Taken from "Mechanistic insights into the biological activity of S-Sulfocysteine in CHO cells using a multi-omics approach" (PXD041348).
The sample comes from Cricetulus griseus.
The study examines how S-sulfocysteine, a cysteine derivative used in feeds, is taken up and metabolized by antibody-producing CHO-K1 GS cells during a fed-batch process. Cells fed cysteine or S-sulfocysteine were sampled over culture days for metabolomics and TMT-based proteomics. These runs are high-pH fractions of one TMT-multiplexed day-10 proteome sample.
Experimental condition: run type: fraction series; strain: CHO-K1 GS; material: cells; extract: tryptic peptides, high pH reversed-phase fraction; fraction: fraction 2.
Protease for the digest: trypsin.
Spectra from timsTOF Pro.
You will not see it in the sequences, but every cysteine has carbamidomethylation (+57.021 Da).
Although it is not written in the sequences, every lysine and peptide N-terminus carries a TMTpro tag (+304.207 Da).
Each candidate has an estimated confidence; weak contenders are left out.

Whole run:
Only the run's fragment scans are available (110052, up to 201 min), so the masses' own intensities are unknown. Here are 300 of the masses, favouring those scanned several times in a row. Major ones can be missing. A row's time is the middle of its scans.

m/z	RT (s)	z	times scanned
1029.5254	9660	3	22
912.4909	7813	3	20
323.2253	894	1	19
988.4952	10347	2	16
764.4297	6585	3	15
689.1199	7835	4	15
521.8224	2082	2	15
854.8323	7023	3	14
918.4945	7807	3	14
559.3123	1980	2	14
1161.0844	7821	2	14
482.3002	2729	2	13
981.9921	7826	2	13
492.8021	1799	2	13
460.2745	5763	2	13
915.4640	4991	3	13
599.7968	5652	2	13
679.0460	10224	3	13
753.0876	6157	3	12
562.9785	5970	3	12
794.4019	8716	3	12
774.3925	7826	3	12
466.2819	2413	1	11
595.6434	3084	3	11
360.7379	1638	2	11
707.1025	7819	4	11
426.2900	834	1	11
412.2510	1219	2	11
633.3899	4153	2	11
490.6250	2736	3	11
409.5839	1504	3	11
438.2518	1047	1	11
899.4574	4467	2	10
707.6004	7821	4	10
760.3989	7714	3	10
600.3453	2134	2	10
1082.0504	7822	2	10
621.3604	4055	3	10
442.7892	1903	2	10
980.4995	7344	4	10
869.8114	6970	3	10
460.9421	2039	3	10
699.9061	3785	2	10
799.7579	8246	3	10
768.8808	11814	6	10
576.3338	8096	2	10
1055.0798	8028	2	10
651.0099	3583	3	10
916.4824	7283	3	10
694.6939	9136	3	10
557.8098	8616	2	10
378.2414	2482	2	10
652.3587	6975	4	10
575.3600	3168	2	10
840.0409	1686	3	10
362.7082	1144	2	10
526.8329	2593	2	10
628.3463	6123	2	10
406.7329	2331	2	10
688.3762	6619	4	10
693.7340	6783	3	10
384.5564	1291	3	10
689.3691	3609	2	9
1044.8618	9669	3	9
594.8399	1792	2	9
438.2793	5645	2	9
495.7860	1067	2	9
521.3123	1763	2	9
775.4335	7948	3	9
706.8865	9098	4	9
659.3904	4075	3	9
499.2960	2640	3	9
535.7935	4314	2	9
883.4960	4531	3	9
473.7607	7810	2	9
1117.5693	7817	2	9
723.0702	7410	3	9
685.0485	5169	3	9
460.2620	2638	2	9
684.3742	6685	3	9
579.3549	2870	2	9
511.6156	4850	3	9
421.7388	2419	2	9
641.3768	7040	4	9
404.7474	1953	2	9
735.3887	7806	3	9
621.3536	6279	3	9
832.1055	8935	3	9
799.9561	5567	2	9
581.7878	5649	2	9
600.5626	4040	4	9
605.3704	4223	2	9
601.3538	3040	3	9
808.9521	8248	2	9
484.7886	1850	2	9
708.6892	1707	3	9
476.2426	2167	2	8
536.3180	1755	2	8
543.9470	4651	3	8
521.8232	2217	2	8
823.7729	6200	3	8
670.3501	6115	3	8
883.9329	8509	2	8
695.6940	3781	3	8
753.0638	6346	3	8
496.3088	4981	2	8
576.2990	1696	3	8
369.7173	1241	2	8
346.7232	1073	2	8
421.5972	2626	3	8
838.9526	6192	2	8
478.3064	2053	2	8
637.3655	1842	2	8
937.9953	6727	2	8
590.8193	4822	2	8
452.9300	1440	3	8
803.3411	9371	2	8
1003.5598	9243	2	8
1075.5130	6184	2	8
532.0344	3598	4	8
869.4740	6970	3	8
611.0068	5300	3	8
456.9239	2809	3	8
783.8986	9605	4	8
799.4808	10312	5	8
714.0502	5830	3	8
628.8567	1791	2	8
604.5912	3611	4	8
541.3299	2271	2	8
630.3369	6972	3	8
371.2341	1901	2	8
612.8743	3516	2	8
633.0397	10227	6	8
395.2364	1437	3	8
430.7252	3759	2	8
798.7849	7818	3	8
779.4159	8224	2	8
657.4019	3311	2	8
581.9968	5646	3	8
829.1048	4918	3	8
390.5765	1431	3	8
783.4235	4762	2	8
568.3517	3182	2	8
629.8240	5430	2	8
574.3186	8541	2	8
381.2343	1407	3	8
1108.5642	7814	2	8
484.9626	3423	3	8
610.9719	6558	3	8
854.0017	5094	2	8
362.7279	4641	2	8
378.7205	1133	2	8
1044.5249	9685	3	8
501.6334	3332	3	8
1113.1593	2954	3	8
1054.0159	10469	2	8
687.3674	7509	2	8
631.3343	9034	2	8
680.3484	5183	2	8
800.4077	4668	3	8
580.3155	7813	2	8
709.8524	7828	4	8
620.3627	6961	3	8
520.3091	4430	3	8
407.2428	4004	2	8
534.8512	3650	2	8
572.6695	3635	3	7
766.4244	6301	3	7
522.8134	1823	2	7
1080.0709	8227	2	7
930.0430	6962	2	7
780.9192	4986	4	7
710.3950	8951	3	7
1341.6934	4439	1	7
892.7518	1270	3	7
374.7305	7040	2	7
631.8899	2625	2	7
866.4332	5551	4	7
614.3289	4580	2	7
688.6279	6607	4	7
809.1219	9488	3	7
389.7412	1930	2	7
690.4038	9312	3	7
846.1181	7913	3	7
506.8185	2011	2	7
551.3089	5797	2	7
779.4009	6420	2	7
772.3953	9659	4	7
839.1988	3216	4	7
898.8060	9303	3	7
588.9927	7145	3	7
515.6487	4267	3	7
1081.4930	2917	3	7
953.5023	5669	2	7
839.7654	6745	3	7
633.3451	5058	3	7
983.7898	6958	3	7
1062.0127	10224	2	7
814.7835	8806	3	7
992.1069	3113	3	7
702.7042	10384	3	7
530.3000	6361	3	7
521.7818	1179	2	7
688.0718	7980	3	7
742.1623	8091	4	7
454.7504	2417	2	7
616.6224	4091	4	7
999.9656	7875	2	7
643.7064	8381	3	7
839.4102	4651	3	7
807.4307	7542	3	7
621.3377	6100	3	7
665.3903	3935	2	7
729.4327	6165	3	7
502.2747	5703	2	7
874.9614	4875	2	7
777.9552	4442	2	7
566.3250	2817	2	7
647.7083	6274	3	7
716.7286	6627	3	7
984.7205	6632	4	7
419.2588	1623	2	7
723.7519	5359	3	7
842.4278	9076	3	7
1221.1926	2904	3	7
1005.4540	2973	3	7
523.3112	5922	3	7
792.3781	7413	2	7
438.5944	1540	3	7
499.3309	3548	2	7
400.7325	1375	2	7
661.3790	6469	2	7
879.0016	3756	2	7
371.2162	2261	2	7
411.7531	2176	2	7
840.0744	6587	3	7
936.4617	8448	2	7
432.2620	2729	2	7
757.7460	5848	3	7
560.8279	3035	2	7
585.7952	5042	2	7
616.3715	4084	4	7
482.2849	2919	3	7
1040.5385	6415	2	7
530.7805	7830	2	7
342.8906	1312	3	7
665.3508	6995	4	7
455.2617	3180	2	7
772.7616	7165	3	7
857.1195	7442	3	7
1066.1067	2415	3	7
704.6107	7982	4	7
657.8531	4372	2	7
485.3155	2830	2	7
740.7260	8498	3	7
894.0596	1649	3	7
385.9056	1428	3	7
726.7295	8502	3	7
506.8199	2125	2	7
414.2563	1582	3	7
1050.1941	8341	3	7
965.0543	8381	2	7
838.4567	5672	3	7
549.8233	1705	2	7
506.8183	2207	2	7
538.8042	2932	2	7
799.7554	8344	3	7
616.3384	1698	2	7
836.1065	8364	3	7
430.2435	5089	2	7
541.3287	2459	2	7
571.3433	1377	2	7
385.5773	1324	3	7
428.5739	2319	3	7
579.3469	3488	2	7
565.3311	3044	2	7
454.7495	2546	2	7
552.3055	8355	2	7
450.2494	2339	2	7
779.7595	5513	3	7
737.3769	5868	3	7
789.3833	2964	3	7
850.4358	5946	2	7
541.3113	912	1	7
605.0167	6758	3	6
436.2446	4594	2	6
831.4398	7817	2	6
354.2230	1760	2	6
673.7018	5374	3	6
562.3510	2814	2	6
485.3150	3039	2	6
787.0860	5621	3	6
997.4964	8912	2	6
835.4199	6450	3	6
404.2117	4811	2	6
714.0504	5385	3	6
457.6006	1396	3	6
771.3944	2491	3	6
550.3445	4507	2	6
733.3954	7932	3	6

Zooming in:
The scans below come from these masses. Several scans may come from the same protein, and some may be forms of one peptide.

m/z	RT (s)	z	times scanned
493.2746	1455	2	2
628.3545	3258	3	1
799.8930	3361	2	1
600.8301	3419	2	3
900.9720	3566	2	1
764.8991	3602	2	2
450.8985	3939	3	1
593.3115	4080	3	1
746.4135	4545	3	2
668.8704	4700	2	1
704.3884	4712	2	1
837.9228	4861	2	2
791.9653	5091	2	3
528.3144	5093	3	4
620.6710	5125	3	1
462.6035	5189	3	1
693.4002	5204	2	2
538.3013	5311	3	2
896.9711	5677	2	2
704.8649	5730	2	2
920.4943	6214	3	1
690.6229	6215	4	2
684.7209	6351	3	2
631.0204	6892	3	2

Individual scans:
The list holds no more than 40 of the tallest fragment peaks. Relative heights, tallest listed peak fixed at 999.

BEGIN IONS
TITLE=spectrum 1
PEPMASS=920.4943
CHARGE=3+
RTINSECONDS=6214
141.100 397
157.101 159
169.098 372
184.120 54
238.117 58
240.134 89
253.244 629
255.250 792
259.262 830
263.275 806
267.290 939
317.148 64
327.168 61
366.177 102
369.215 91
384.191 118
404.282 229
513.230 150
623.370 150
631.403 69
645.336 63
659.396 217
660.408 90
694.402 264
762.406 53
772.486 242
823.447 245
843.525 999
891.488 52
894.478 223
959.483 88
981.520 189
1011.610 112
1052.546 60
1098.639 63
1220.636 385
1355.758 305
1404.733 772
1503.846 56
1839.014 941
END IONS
Match: VPSALAPASQEPSPAASAEADGK
Conf.: high
Alternatives: none
Fragment annotation: 623.370 (y3); 694.402 (y4); 823.447 (y5); 894.478 (y6); 981.520 (y7); 1052.546 (y8); 1220.636 (y10); 1404.733 (y12); 404.282 (b1); 659.396 (b4); 772.486 (b5); 843.525 (b6); 1011.610 (b8); 1098.639 (b9); 1355.758 (b11); 645.336 (y11-H2O²⁺); 631.403 (a4); 240.134 (internal APA); 327.168 (internal APAS); 369.215 (internal PSAL); 513.230 (internal PASQE)

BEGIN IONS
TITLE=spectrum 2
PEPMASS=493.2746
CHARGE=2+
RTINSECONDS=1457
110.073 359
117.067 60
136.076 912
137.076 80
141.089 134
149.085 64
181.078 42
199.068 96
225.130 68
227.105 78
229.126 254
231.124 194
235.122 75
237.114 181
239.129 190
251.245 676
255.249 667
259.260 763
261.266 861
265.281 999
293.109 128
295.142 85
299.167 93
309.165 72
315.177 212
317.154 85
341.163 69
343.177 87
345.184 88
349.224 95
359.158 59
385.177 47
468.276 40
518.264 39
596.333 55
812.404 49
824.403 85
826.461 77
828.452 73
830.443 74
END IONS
Match: no peptide assigned

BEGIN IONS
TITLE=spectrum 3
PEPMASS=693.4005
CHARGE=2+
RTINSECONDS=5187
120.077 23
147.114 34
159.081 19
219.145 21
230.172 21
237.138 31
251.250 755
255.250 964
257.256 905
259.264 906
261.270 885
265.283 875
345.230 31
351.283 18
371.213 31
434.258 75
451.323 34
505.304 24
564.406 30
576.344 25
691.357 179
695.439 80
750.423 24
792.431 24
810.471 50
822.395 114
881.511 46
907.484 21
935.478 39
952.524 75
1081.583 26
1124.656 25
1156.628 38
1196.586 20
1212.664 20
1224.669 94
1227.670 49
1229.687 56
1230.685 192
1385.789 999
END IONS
Match: EAADMLK
Conf.: fairly high
Alternatives: none
Fragment annotation: 451.323 (y1); 564.406 (y2); 695.439 (y3); 810.471 (y4); 881.511 (y5); 434.258 (b1); 505.304 (b2); 691.357 (b4); 822.395 (b5); 935.478 (b6); 907.484 (a6); 1385.789 (prec)

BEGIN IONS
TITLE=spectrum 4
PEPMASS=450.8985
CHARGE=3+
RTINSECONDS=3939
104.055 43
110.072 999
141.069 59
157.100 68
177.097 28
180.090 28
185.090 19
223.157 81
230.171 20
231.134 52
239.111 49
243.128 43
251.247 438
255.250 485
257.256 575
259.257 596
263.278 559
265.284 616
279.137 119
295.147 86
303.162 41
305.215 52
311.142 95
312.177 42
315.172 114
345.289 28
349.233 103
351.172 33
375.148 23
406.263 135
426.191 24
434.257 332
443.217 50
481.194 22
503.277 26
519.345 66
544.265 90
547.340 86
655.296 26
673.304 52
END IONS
Match: ELMETMHR
Conf.: high
Alternatives: none
Fragment annotation: 312.177 (y2); 443.217 (y3); 544.265 (y4); 673.304 (y5); 434.257 (b1); 547.340 (b2); 295.147 (y2-NH3); 426.191 (y3-NH3); 655.296 (y5-H2O); 406.263 (a1); 519.345 (a2); 110.072 (immonium H); 305.215 (tag ion)

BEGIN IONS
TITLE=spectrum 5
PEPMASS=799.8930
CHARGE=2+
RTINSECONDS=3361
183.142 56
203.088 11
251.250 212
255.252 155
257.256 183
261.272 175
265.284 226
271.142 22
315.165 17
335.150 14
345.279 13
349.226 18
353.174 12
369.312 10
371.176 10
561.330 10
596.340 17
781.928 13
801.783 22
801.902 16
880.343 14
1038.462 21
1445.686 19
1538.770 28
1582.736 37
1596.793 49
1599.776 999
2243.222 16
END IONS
Match: AGQPIYECNSR
Conf.: low
Alternatives: none
Fragment annotation: 1038.462 (y8); 561.330 (b3)

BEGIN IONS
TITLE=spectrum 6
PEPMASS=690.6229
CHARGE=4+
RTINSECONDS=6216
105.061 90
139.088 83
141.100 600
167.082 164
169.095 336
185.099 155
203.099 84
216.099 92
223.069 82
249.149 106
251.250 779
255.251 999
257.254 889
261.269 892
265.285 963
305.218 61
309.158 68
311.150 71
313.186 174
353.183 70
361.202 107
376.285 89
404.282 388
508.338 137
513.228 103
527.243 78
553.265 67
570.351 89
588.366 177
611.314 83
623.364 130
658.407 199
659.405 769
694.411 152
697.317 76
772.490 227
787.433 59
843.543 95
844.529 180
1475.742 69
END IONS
Same neutral mass as scan 1, in a different charge state and at about the same time. Shared peaks include scan 1's b1, b4, b5, y3 and y4.
Match: VPSALAPASQEPSPAASAEADGK
Conf.: fairly high
Alternatives: none
Fragment annotation: 508.338 (y2); 623.364 (y3); 694.411 (y4); 404.282 (b1); 588.366 (b3); 659.405 (b4); 772.490 (b5); 570.351 (b3-H2O); 376.285 (a1); 353.183 (internal PSPA); 513.228 (internal PASQE); 527.243 (internal PAASAE)

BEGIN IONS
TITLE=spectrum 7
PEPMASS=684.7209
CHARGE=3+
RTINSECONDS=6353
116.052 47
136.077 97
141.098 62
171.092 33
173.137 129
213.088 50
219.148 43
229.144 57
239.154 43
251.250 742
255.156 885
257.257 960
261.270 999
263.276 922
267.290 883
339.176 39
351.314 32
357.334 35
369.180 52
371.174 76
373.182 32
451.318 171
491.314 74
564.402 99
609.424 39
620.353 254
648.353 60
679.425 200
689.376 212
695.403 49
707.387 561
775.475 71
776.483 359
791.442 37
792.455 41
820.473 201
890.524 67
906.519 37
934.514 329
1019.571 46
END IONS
Match: SVESINVENPDLK
Conf.: high
Alternatives: none
Fragment annotation: 451.318 (y1); 564.402 (y2); 679.425 (y3); 776.483 (y4); 890.524 (y5); 1019.571 (y6); 491.314 (b2); 620.353 (b3); 707.387 (b4); 820.473 (b5); 934.514 (b6); 689.376 (b4-H2O); 906.519 (a6)

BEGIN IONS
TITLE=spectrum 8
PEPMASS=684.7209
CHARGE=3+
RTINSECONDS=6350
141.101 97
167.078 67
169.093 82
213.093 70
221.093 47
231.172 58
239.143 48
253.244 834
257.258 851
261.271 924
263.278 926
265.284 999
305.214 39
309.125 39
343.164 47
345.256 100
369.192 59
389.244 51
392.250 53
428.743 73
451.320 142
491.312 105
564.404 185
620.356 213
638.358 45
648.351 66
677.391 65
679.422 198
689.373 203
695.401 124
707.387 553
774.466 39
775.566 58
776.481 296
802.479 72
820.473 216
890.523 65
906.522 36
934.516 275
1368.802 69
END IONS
The same precursor as scan 7 and at about the same time. Recurring here: scan 7's b4, b5, b6, y1, y2, y3, y4 and y5.
Match: SVESINVENPDLK
Conf.: high
Alternatives: none
Fragment annotation: 451.320 (y1); 564.404 (y2); 679.422 (y3); 776.481 (y4); 890.523 (y5); 392.250 (b1); 491.312 (b2); 620.356 (b3); 707.387 (b4); 820.473 (b5); 934.516 (b6); 689.373 (b4-H2O); 906.522 (a6); 305.214 (tag ion)

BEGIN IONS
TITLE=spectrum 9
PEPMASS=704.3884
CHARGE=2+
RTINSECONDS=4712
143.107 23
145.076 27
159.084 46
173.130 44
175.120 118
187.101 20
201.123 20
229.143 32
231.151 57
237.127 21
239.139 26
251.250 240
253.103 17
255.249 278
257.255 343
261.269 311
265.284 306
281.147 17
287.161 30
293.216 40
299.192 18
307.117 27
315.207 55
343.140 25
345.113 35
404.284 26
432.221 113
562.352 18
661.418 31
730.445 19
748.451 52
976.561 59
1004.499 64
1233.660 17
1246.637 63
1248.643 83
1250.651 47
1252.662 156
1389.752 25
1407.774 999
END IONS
Match: VSAVSIDGAER
Conf.: fairly high
Alternatives: none
Fragment annotation: 175.120 (y1); 432.221 (y4); 1004.499 (y10); 404.284 (b1); 562.352 (b3); 661.418 (b4); 748.451 (b5); 976.561 (b7); 1233.660 (b10); 730.445 (b5-H2O); 1407.774 (prec)

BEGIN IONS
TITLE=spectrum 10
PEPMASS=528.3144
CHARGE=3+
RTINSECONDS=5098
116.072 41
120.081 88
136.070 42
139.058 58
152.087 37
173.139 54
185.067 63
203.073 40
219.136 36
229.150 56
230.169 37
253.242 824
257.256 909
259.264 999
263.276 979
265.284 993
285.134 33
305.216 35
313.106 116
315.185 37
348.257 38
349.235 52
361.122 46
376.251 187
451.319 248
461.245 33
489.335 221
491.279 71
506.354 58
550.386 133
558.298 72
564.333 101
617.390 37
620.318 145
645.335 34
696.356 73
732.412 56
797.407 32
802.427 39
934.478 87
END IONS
Match: ALQDSDVVK
Conf.: fairly high
Alternatives: none
Fragment annotation: 451.319 (y1); 550.386 (y2); 376.251 (b1); 489.335 (b2); 617.390 (b3); 934.478 (b6); 802.427 (b5-NH3); 348.257 (a1); 305.216 (tag ion)

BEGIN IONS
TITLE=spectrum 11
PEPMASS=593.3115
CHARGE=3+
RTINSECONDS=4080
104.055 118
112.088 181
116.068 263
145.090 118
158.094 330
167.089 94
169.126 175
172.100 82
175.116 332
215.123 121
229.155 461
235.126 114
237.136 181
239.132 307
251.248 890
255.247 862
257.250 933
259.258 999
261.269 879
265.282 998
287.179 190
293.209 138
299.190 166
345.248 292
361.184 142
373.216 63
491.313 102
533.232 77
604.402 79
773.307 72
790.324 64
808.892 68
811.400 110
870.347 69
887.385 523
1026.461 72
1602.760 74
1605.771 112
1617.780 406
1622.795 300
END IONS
Match: VSLMRPQEGDEGR
Conf.: high
Alternatives: none
Fragment annotation: 175.116 (y1); 361.184 (y3); 533.232 (y5); 790.324 (y7); 887.385 (y8); 491.313 (b2); 604.402 (b3); 158.094 (y1-NH3); 773.307 (y7-NH3); 870.347 (y8-NH3); 1026.461 (y9-NH3); 104.055 (immonium M); 112.088 (immonium R-NH3)

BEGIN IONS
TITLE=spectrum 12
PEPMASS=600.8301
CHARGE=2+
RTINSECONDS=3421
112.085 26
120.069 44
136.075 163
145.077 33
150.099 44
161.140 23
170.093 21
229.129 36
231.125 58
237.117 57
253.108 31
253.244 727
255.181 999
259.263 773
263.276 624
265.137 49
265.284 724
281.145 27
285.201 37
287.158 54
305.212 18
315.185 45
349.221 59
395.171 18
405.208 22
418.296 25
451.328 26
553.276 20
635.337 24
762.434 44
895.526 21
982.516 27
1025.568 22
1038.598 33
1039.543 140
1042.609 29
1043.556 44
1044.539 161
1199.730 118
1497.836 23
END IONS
Match: LTENTYR
Conf.: fairly high
Alternatives: none
Fragment annotation: 553.276 (y4); 418.296 (b1); 762.434 (b4); 136.075 (immonium Y); 305.212 (tag ion)

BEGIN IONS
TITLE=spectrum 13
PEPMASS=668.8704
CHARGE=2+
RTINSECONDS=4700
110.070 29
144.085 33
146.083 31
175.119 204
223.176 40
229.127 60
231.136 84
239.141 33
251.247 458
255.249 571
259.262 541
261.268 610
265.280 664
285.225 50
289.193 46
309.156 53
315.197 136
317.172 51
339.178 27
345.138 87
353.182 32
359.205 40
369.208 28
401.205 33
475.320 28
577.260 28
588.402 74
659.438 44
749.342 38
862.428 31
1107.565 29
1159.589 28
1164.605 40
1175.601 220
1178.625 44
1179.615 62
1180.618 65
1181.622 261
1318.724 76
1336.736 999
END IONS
Match: GLLATASEDR
Conf.: fairly high
Alternatives: none
Fragment annotation: 175.119 (y1); 577.260 (y5); 749.342 (y7); 862.428 (y8); 475.320 (b2); 588.402 (b3); 659.438 (b4); 1336.736 (prec)

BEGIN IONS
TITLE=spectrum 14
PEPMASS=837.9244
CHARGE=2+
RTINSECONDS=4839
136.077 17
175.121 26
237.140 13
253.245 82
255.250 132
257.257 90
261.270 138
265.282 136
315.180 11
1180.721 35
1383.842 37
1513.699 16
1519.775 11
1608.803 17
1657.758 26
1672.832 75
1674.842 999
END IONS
Match: CSNYSTQELLR
Conf.: low
Alternatives: none
Fragment annotation: 175.121 (y1); 1674.842 (prec); 136.077 (immonium Y)

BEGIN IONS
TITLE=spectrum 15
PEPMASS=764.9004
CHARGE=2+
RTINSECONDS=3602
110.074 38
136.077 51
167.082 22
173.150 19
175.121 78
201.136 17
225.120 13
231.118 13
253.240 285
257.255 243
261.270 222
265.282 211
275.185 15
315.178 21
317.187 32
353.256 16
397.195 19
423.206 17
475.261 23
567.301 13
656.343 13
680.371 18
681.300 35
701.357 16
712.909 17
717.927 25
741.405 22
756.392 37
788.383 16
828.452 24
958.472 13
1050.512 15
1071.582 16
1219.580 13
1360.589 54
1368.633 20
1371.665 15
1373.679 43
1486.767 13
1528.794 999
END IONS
Match: SSVYSPESNVR
Conf.: fairly high
Alternatives: none
Fragment annotation: 175.121 (y1); 475.261 (y4); 701.357 (y6); 788.383 (y7); 1050.512 (y9); 741.405 (b4); 828.452 (b5); 756.392 (prec-NH3²⁺); 1528.794 (prec); 136.077 (immonium Y)

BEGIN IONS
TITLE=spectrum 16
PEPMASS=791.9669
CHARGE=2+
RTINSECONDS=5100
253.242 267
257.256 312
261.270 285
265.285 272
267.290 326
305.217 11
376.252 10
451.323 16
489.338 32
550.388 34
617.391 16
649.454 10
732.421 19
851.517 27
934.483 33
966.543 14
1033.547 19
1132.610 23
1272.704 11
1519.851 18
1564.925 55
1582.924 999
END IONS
The same neutral mass as scan 10, at another charge and at about the same time. Recurring here: scan 10's b1, b2, b3, b6, y1 and y2.
Match: ALQDSDVVK
Conf.: fairly high
Alternatives: none
Fragment annotation: 451.323 (y1); 550.388 (y2); 649.454 (y3); 851.517 (y5); 966.543 (y6); 376.252 (b1); 489.338 (b2); 617.391 (b3); 732.421 (b4); 934.483 (b6); 1033.547 (b7); 1132.610 (b8); 1582.924 (prec); 305.217 (tag ion)

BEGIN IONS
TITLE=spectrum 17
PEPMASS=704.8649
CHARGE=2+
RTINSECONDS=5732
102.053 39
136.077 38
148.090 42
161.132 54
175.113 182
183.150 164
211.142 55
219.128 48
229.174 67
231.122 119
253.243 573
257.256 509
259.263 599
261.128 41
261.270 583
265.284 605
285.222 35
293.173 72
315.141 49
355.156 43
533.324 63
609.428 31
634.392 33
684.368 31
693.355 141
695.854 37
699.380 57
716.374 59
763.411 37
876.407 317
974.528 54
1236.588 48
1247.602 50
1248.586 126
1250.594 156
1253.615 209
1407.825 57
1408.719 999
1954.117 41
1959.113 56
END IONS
Match: LDCPLAMER
Conf.: fairly high
Alternatives: none
Fragment annotation: 716.374 (y6); 876.407 (y7); 533.324 (b2); 693.355 (b3); 974.528 (b6); 695.854 (prec-H2O²⁺); 1408.719 (prec)

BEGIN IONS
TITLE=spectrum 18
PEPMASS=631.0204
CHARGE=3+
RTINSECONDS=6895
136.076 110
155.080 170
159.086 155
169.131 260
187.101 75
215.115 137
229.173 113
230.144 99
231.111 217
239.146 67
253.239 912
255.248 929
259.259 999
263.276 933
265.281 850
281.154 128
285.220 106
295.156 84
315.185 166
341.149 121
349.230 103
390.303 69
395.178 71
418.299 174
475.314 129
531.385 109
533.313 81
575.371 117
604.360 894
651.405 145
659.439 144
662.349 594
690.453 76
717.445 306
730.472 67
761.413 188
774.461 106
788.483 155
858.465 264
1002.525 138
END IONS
Match: IGEIATGSPVSTELGR
Conf.: high
Alternatives: none
Fragment annotation: 662.349 (y6); 761.413 (y7); 858.465 (y8); 1002.525 (y10); 418.299 (b1); 475.314 (b2); 604.360 (b3); 717.445 (b4); 788.483 (b5); 215.115 (y2-NH3); 390.303 (a1)

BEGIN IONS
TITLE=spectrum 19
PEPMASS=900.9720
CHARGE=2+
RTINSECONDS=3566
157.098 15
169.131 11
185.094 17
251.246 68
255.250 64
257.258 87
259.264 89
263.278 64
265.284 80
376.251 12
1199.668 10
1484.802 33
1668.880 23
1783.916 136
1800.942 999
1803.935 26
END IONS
Match: APVSRPDATPTSPSN
Conf.: fairly high
Alternatives: none
Fragment annotation: 376.251 (b1); 1199.668 (b9); 1484.802 (b12); 1668.880 (b14); 1800.942 (prec)

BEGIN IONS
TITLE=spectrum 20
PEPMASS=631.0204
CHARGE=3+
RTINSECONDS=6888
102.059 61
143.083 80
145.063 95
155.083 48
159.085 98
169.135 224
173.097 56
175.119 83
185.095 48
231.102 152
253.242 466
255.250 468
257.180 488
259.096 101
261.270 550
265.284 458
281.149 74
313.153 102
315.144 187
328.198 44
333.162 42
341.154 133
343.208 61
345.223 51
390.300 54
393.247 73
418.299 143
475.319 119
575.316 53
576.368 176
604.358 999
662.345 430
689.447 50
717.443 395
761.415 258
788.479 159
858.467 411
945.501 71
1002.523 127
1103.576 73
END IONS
The same precursor as scan 18 and at about the same time. Recurring here: scan 18's b2, b3, b4, b5, y6, y7, y8 and y10.
Match: IGEIATGSPVSTELGR
Conf.: high
Alternatives: none
Fragment annotation: 175.119 (y1); 345.223 (y3); 575.316 (y5); 662.345 (y6); 761.415 (y7); 858.467 (y8); 945.501 (y9); 1002.523 (y10); 1103.576 (y11); 418.299 (b1); 475.319 (b2); 604.358 (b3); 717.443 (b4); 788.479 (b5); 328.198 (y3-NH3); 390.300 (a1); 576.368 (a3); 689.447 (a4)

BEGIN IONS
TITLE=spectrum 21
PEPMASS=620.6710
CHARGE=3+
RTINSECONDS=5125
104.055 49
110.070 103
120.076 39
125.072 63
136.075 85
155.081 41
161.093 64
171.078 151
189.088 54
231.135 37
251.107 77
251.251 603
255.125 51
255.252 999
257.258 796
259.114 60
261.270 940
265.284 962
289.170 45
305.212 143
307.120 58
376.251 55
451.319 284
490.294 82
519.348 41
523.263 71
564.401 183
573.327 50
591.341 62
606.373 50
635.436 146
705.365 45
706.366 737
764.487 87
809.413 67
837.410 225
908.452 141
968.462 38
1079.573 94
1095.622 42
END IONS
Match: ANTDMATSEALK
Conf.: high
Alternatives: none
Fragment annotation: 451.319 (y1); 564.401 (y2); 635.436 (y3); 764.487 (y4); 376.251 (b1); 490.294 (b2); 591.341 (b3); 706.366 (b4); 837.410 (b5); 908.452 (b6); 573.327 (b3-H2O); 809.413 (a5); 104.055 (immonium M); 305.212 (tag ion)

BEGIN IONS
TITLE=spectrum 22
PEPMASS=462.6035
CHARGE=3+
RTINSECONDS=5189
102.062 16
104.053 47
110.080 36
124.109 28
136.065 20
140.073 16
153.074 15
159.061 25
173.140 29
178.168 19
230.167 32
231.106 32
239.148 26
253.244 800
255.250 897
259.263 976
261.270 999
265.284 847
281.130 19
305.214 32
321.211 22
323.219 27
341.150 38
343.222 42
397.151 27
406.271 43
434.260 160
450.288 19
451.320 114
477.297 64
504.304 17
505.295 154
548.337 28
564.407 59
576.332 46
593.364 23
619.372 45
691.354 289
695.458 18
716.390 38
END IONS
Same neutral mass as scan 3, in a different charge state and at about the same time. The peaks in common include that scan's b1, b2, b4, y1 and y2.
Match: EAADMLK
Conf.: high
Alternatives: none
Fragment annotation: 451.320 (y1); 564.407 (y2); 695.458 (y3); 434.260 (b1); 505.295 (b2); 576.332 (b3); 691.354 (b4); 477.297 (a2); 548.337 (a3); 104.053 (immonium M); 305.214 (tag ion)

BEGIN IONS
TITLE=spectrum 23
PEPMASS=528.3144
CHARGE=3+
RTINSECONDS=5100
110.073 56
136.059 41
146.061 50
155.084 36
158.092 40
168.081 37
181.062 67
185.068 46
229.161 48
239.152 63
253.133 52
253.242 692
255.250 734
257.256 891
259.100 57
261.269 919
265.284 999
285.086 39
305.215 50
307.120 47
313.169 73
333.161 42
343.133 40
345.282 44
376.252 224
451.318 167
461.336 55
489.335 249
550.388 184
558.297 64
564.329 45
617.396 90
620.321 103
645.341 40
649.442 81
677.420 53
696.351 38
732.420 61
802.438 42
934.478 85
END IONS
Same precursor as scan 10 and at about the same time. Recurring here: scan 10's b1, b2, b3, b6, y1 and y2.
Match: ALQDSDVVK
Conf.: high
Alternatives: none
Fragment annotation: 451.318 (y1); 550.388 (y2); 376.252 (b1); 489.335 (b2); 617.396 (b3); 732.420 (b4); 934.478 (b6); 461.336 (a2); 305.215 (tag ion)

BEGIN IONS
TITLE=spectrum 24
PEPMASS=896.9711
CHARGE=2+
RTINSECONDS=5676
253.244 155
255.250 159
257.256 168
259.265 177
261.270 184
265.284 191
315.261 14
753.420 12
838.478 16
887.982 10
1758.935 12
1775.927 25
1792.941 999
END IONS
Match: YGLDSDLNCK
Conf.: low
Alternatives: none
Fragment annotation: 838.478 (y4); 753.420 (b4); 887.982 (prec-H2O²⁺); 1792.941 (prec)

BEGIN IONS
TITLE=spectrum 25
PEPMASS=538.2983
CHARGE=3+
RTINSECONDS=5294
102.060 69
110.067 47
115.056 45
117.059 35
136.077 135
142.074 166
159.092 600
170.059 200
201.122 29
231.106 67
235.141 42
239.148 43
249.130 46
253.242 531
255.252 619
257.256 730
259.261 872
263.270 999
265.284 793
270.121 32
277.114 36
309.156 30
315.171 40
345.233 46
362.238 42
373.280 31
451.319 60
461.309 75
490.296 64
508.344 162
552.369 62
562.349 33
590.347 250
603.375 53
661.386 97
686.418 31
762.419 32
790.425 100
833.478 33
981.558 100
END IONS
Match: GVEAEEWGK
Conf.: high
Alternatives: none
Fragment annotation: 451.319 (y1); 508.344 (y2); 362.238 (b1); 461.309 (b2); 590.347 (b3); 661.386 (b4); 790.425 (b5); 562.349 (a3); 159.092 (immonium W)

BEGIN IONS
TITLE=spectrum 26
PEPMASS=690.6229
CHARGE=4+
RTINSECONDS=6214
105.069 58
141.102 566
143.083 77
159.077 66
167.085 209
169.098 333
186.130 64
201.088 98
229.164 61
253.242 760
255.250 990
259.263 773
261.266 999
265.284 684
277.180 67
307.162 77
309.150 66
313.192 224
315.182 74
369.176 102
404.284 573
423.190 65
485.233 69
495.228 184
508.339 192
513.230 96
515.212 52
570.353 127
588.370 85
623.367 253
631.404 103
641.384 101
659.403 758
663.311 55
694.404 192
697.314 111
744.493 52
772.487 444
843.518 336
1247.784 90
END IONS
Same precursor as scan 6 and at about the same time. The peaks in common include scan 6's b1, b3, b4, b5, y2, y3 and y4.
Match: VPSALAPASQEPSPAASAEADGK
Conf.: fairly high
Alternatives: none
Fragment annotation: 508.339 (y2); 623.367 (y3); 694.404 (y4); 404.284 (b1); 588.370 (b3); 659.403 (b4); 772.487 (b5); 843.518 (b6); 570.353 (b3-H2O); 631.404 (a4); 744.493 (a5); 513.230 (internal PASQE)

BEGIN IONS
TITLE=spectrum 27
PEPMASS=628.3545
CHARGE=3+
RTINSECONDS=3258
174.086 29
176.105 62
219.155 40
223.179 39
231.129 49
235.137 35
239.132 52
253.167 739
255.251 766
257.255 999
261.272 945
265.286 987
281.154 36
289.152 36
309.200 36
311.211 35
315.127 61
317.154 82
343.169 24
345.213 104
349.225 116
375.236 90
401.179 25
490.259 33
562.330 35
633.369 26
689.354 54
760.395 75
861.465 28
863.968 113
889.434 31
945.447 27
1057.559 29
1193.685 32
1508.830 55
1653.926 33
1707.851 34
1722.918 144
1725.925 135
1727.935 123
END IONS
Match: EKQEAAQDSLR
Conf.: fairly high
Alternatives: none
Fragment annotation: 375.236 (y3); 490.259 (y4); 689.354 (y6); 760.395 (y7); 889.434 (y8); 562.330 (b4²⁺); 633.369 (b6²⁺); 1508.830 (b8)

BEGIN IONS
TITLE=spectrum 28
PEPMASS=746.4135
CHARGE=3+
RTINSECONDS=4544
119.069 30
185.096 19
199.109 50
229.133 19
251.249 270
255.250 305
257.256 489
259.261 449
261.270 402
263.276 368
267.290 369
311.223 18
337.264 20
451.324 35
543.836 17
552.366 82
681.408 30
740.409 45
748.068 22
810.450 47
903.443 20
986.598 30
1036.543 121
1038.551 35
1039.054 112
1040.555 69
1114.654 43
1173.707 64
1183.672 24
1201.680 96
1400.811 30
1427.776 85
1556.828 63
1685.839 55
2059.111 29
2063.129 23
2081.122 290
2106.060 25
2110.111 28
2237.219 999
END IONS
Match: RLPVSEAGSPEEETK
Conf.: fairly high
Alternatives: none
Fragment annotation: 451.324 (y1); 552.366 (y2); 681.408 (y3); 810.450 (y4); 1036.543 (y6); 986.598 (b6); 1114.654 (b8); 1201.680 (b9); 1427.776 (b11); 1556.828 (b12); 1183.672 (b9-H2O); 740.409 (prec-H2O³⁺); 2237.219 (prec)

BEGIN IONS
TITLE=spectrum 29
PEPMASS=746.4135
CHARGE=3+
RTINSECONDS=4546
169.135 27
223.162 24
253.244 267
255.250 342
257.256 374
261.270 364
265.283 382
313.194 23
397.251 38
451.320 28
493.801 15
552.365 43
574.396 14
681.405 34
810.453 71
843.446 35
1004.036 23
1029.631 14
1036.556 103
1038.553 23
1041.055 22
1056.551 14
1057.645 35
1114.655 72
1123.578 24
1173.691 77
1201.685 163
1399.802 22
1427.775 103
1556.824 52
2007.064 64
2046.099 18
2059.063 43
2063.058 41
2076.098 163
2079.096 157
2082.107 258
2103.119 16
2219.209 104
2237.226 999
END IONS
The same precursor as scan 28 and at about the same time. Recurring here: scan 28's b9, b11, b12, y1, y2, y3, y4 and y6.
Match: RLPVSEAGSPEEETK
Conf.: high
Alternatives: none
Fragment annotation: 451.320 (y1); 552.365 (y2); 681.405 (y3); 810.453 (y4); 1036.556 (y6); 1123.578 (y7); 574.396 (b2); 493.801 (b6²⁺); 1057.645 (b7); 1114.655 (b8); 1201.685 (b9); 1427.775 (b11); 1556.824 (b12); 843.446 (b13²⁺); 1029.631 (a7); 1173.691 (a9); 2237.226 (prec)

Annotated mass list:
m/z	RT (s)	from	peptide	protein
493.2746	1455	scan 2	unknown	-
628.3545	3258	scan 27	EKQEAAQDSLR	Torsin-1A-interacting protein 1 (G3H7J2)
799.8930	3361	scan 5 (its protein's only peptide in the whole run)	AGQPIYECNSR (uncertain)	Histone-lysine N-methyltransferase (A0A061HZB3), if the peptide is right (rests on one peptide)
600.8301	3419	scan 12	LTENTYR	Baiap2l1
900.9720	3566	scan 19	APVSRPDATPTSPSN	Baiap2l1
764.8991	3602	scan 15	SSVYSPESNVR	Ppip5k2
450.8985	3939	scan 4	ELMETMHR	Vps28
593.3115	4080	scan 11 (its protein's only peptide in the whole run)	VSLMRPQEGDEGR	Antxr2 (rests on one peptide)
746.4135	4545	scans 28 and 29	RLPVSEAGSPEEETK	Torsin-1A-interacting protein 1 (G3H7J2)
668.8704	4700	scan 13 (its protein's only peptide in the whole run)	GLLATASEDR	tRNA (34-2'-O)-methyltransferase regulator WDR6 (A0A061I0Q4) (rests on one peptide)
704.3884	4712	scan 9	VSAVSIDGAER	Torsin-1A-interacting protein 1 (G3H7J2)
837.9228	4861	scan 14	CSNYSTQELLR (uncertain)	Dnm1l, if the peptide is right
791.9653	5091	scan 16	ALQDSDVVK	Torsin-1A-interacting protein 1 (G3H7J2)
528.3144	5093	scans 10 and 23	ALQDSDVVK	Torsin-1A-interacting protein 1 (G3H7J2)
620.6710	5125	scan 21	ANTDMATSEALK	Dnm1l
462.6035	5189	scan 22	EAADMLK	Dnm1l
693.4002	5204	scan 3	EAADMLK	Dnm1l
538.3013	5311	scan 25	GVEAEEWGK	Dnm1l
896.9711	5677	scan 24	YGLDSDLNCK (uncertain)	Serpinf1, if the peptide is right
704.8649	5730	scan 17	LDCPLAMER	Vps28
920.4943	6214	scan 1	VPSALAPASQEPSPAASAEADGK	Dnm1l
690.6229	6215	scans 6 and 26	VPSALAPASQEPSPAASAEADGK	Dnm1l
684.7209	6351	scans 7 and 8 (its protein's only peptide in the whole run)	SVESINVENPDLK	Sirt1 (rests on one peptide)
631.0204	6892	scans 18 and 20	IGEIATGSPVSTELGR	Baiap2l1

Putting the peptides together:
- Scans 1, 3, 6, 21, 22, 25 and 26: 4 peptides of Dynamin-1-like protein (Dnm1l, A0A8C2QMP3). These scans cover residues 97-105, 200-211, 549-571 and 725-731 of its 749 residues. Scan 14 may belong here too.
- Scans 4 and 17: 2 peptides of Vacuolar protein sorting-associated protein 28 homolog (Vps28, G3HWL5). These scans cover residues 101-109 and 159-166 of its 221 residues.
- Scans 9, 10, 16, 23, 27, 28 and 29: 4 peptides of Torsin-1A-interacting protein 1 (LOC100755074, G3H7J2). These scans cover residues 189-203, 207-217 and 334-353 of its 479 residues.
- Scans 12, 18, 19 and 20: 3 peptides of BAR/IMD domain-containing adapter protein 2-like 1 (Baiap2l1, A0A9J7JQ25). These scans cover residues 11-17, 58-73 and 466-480 of its 515 residues.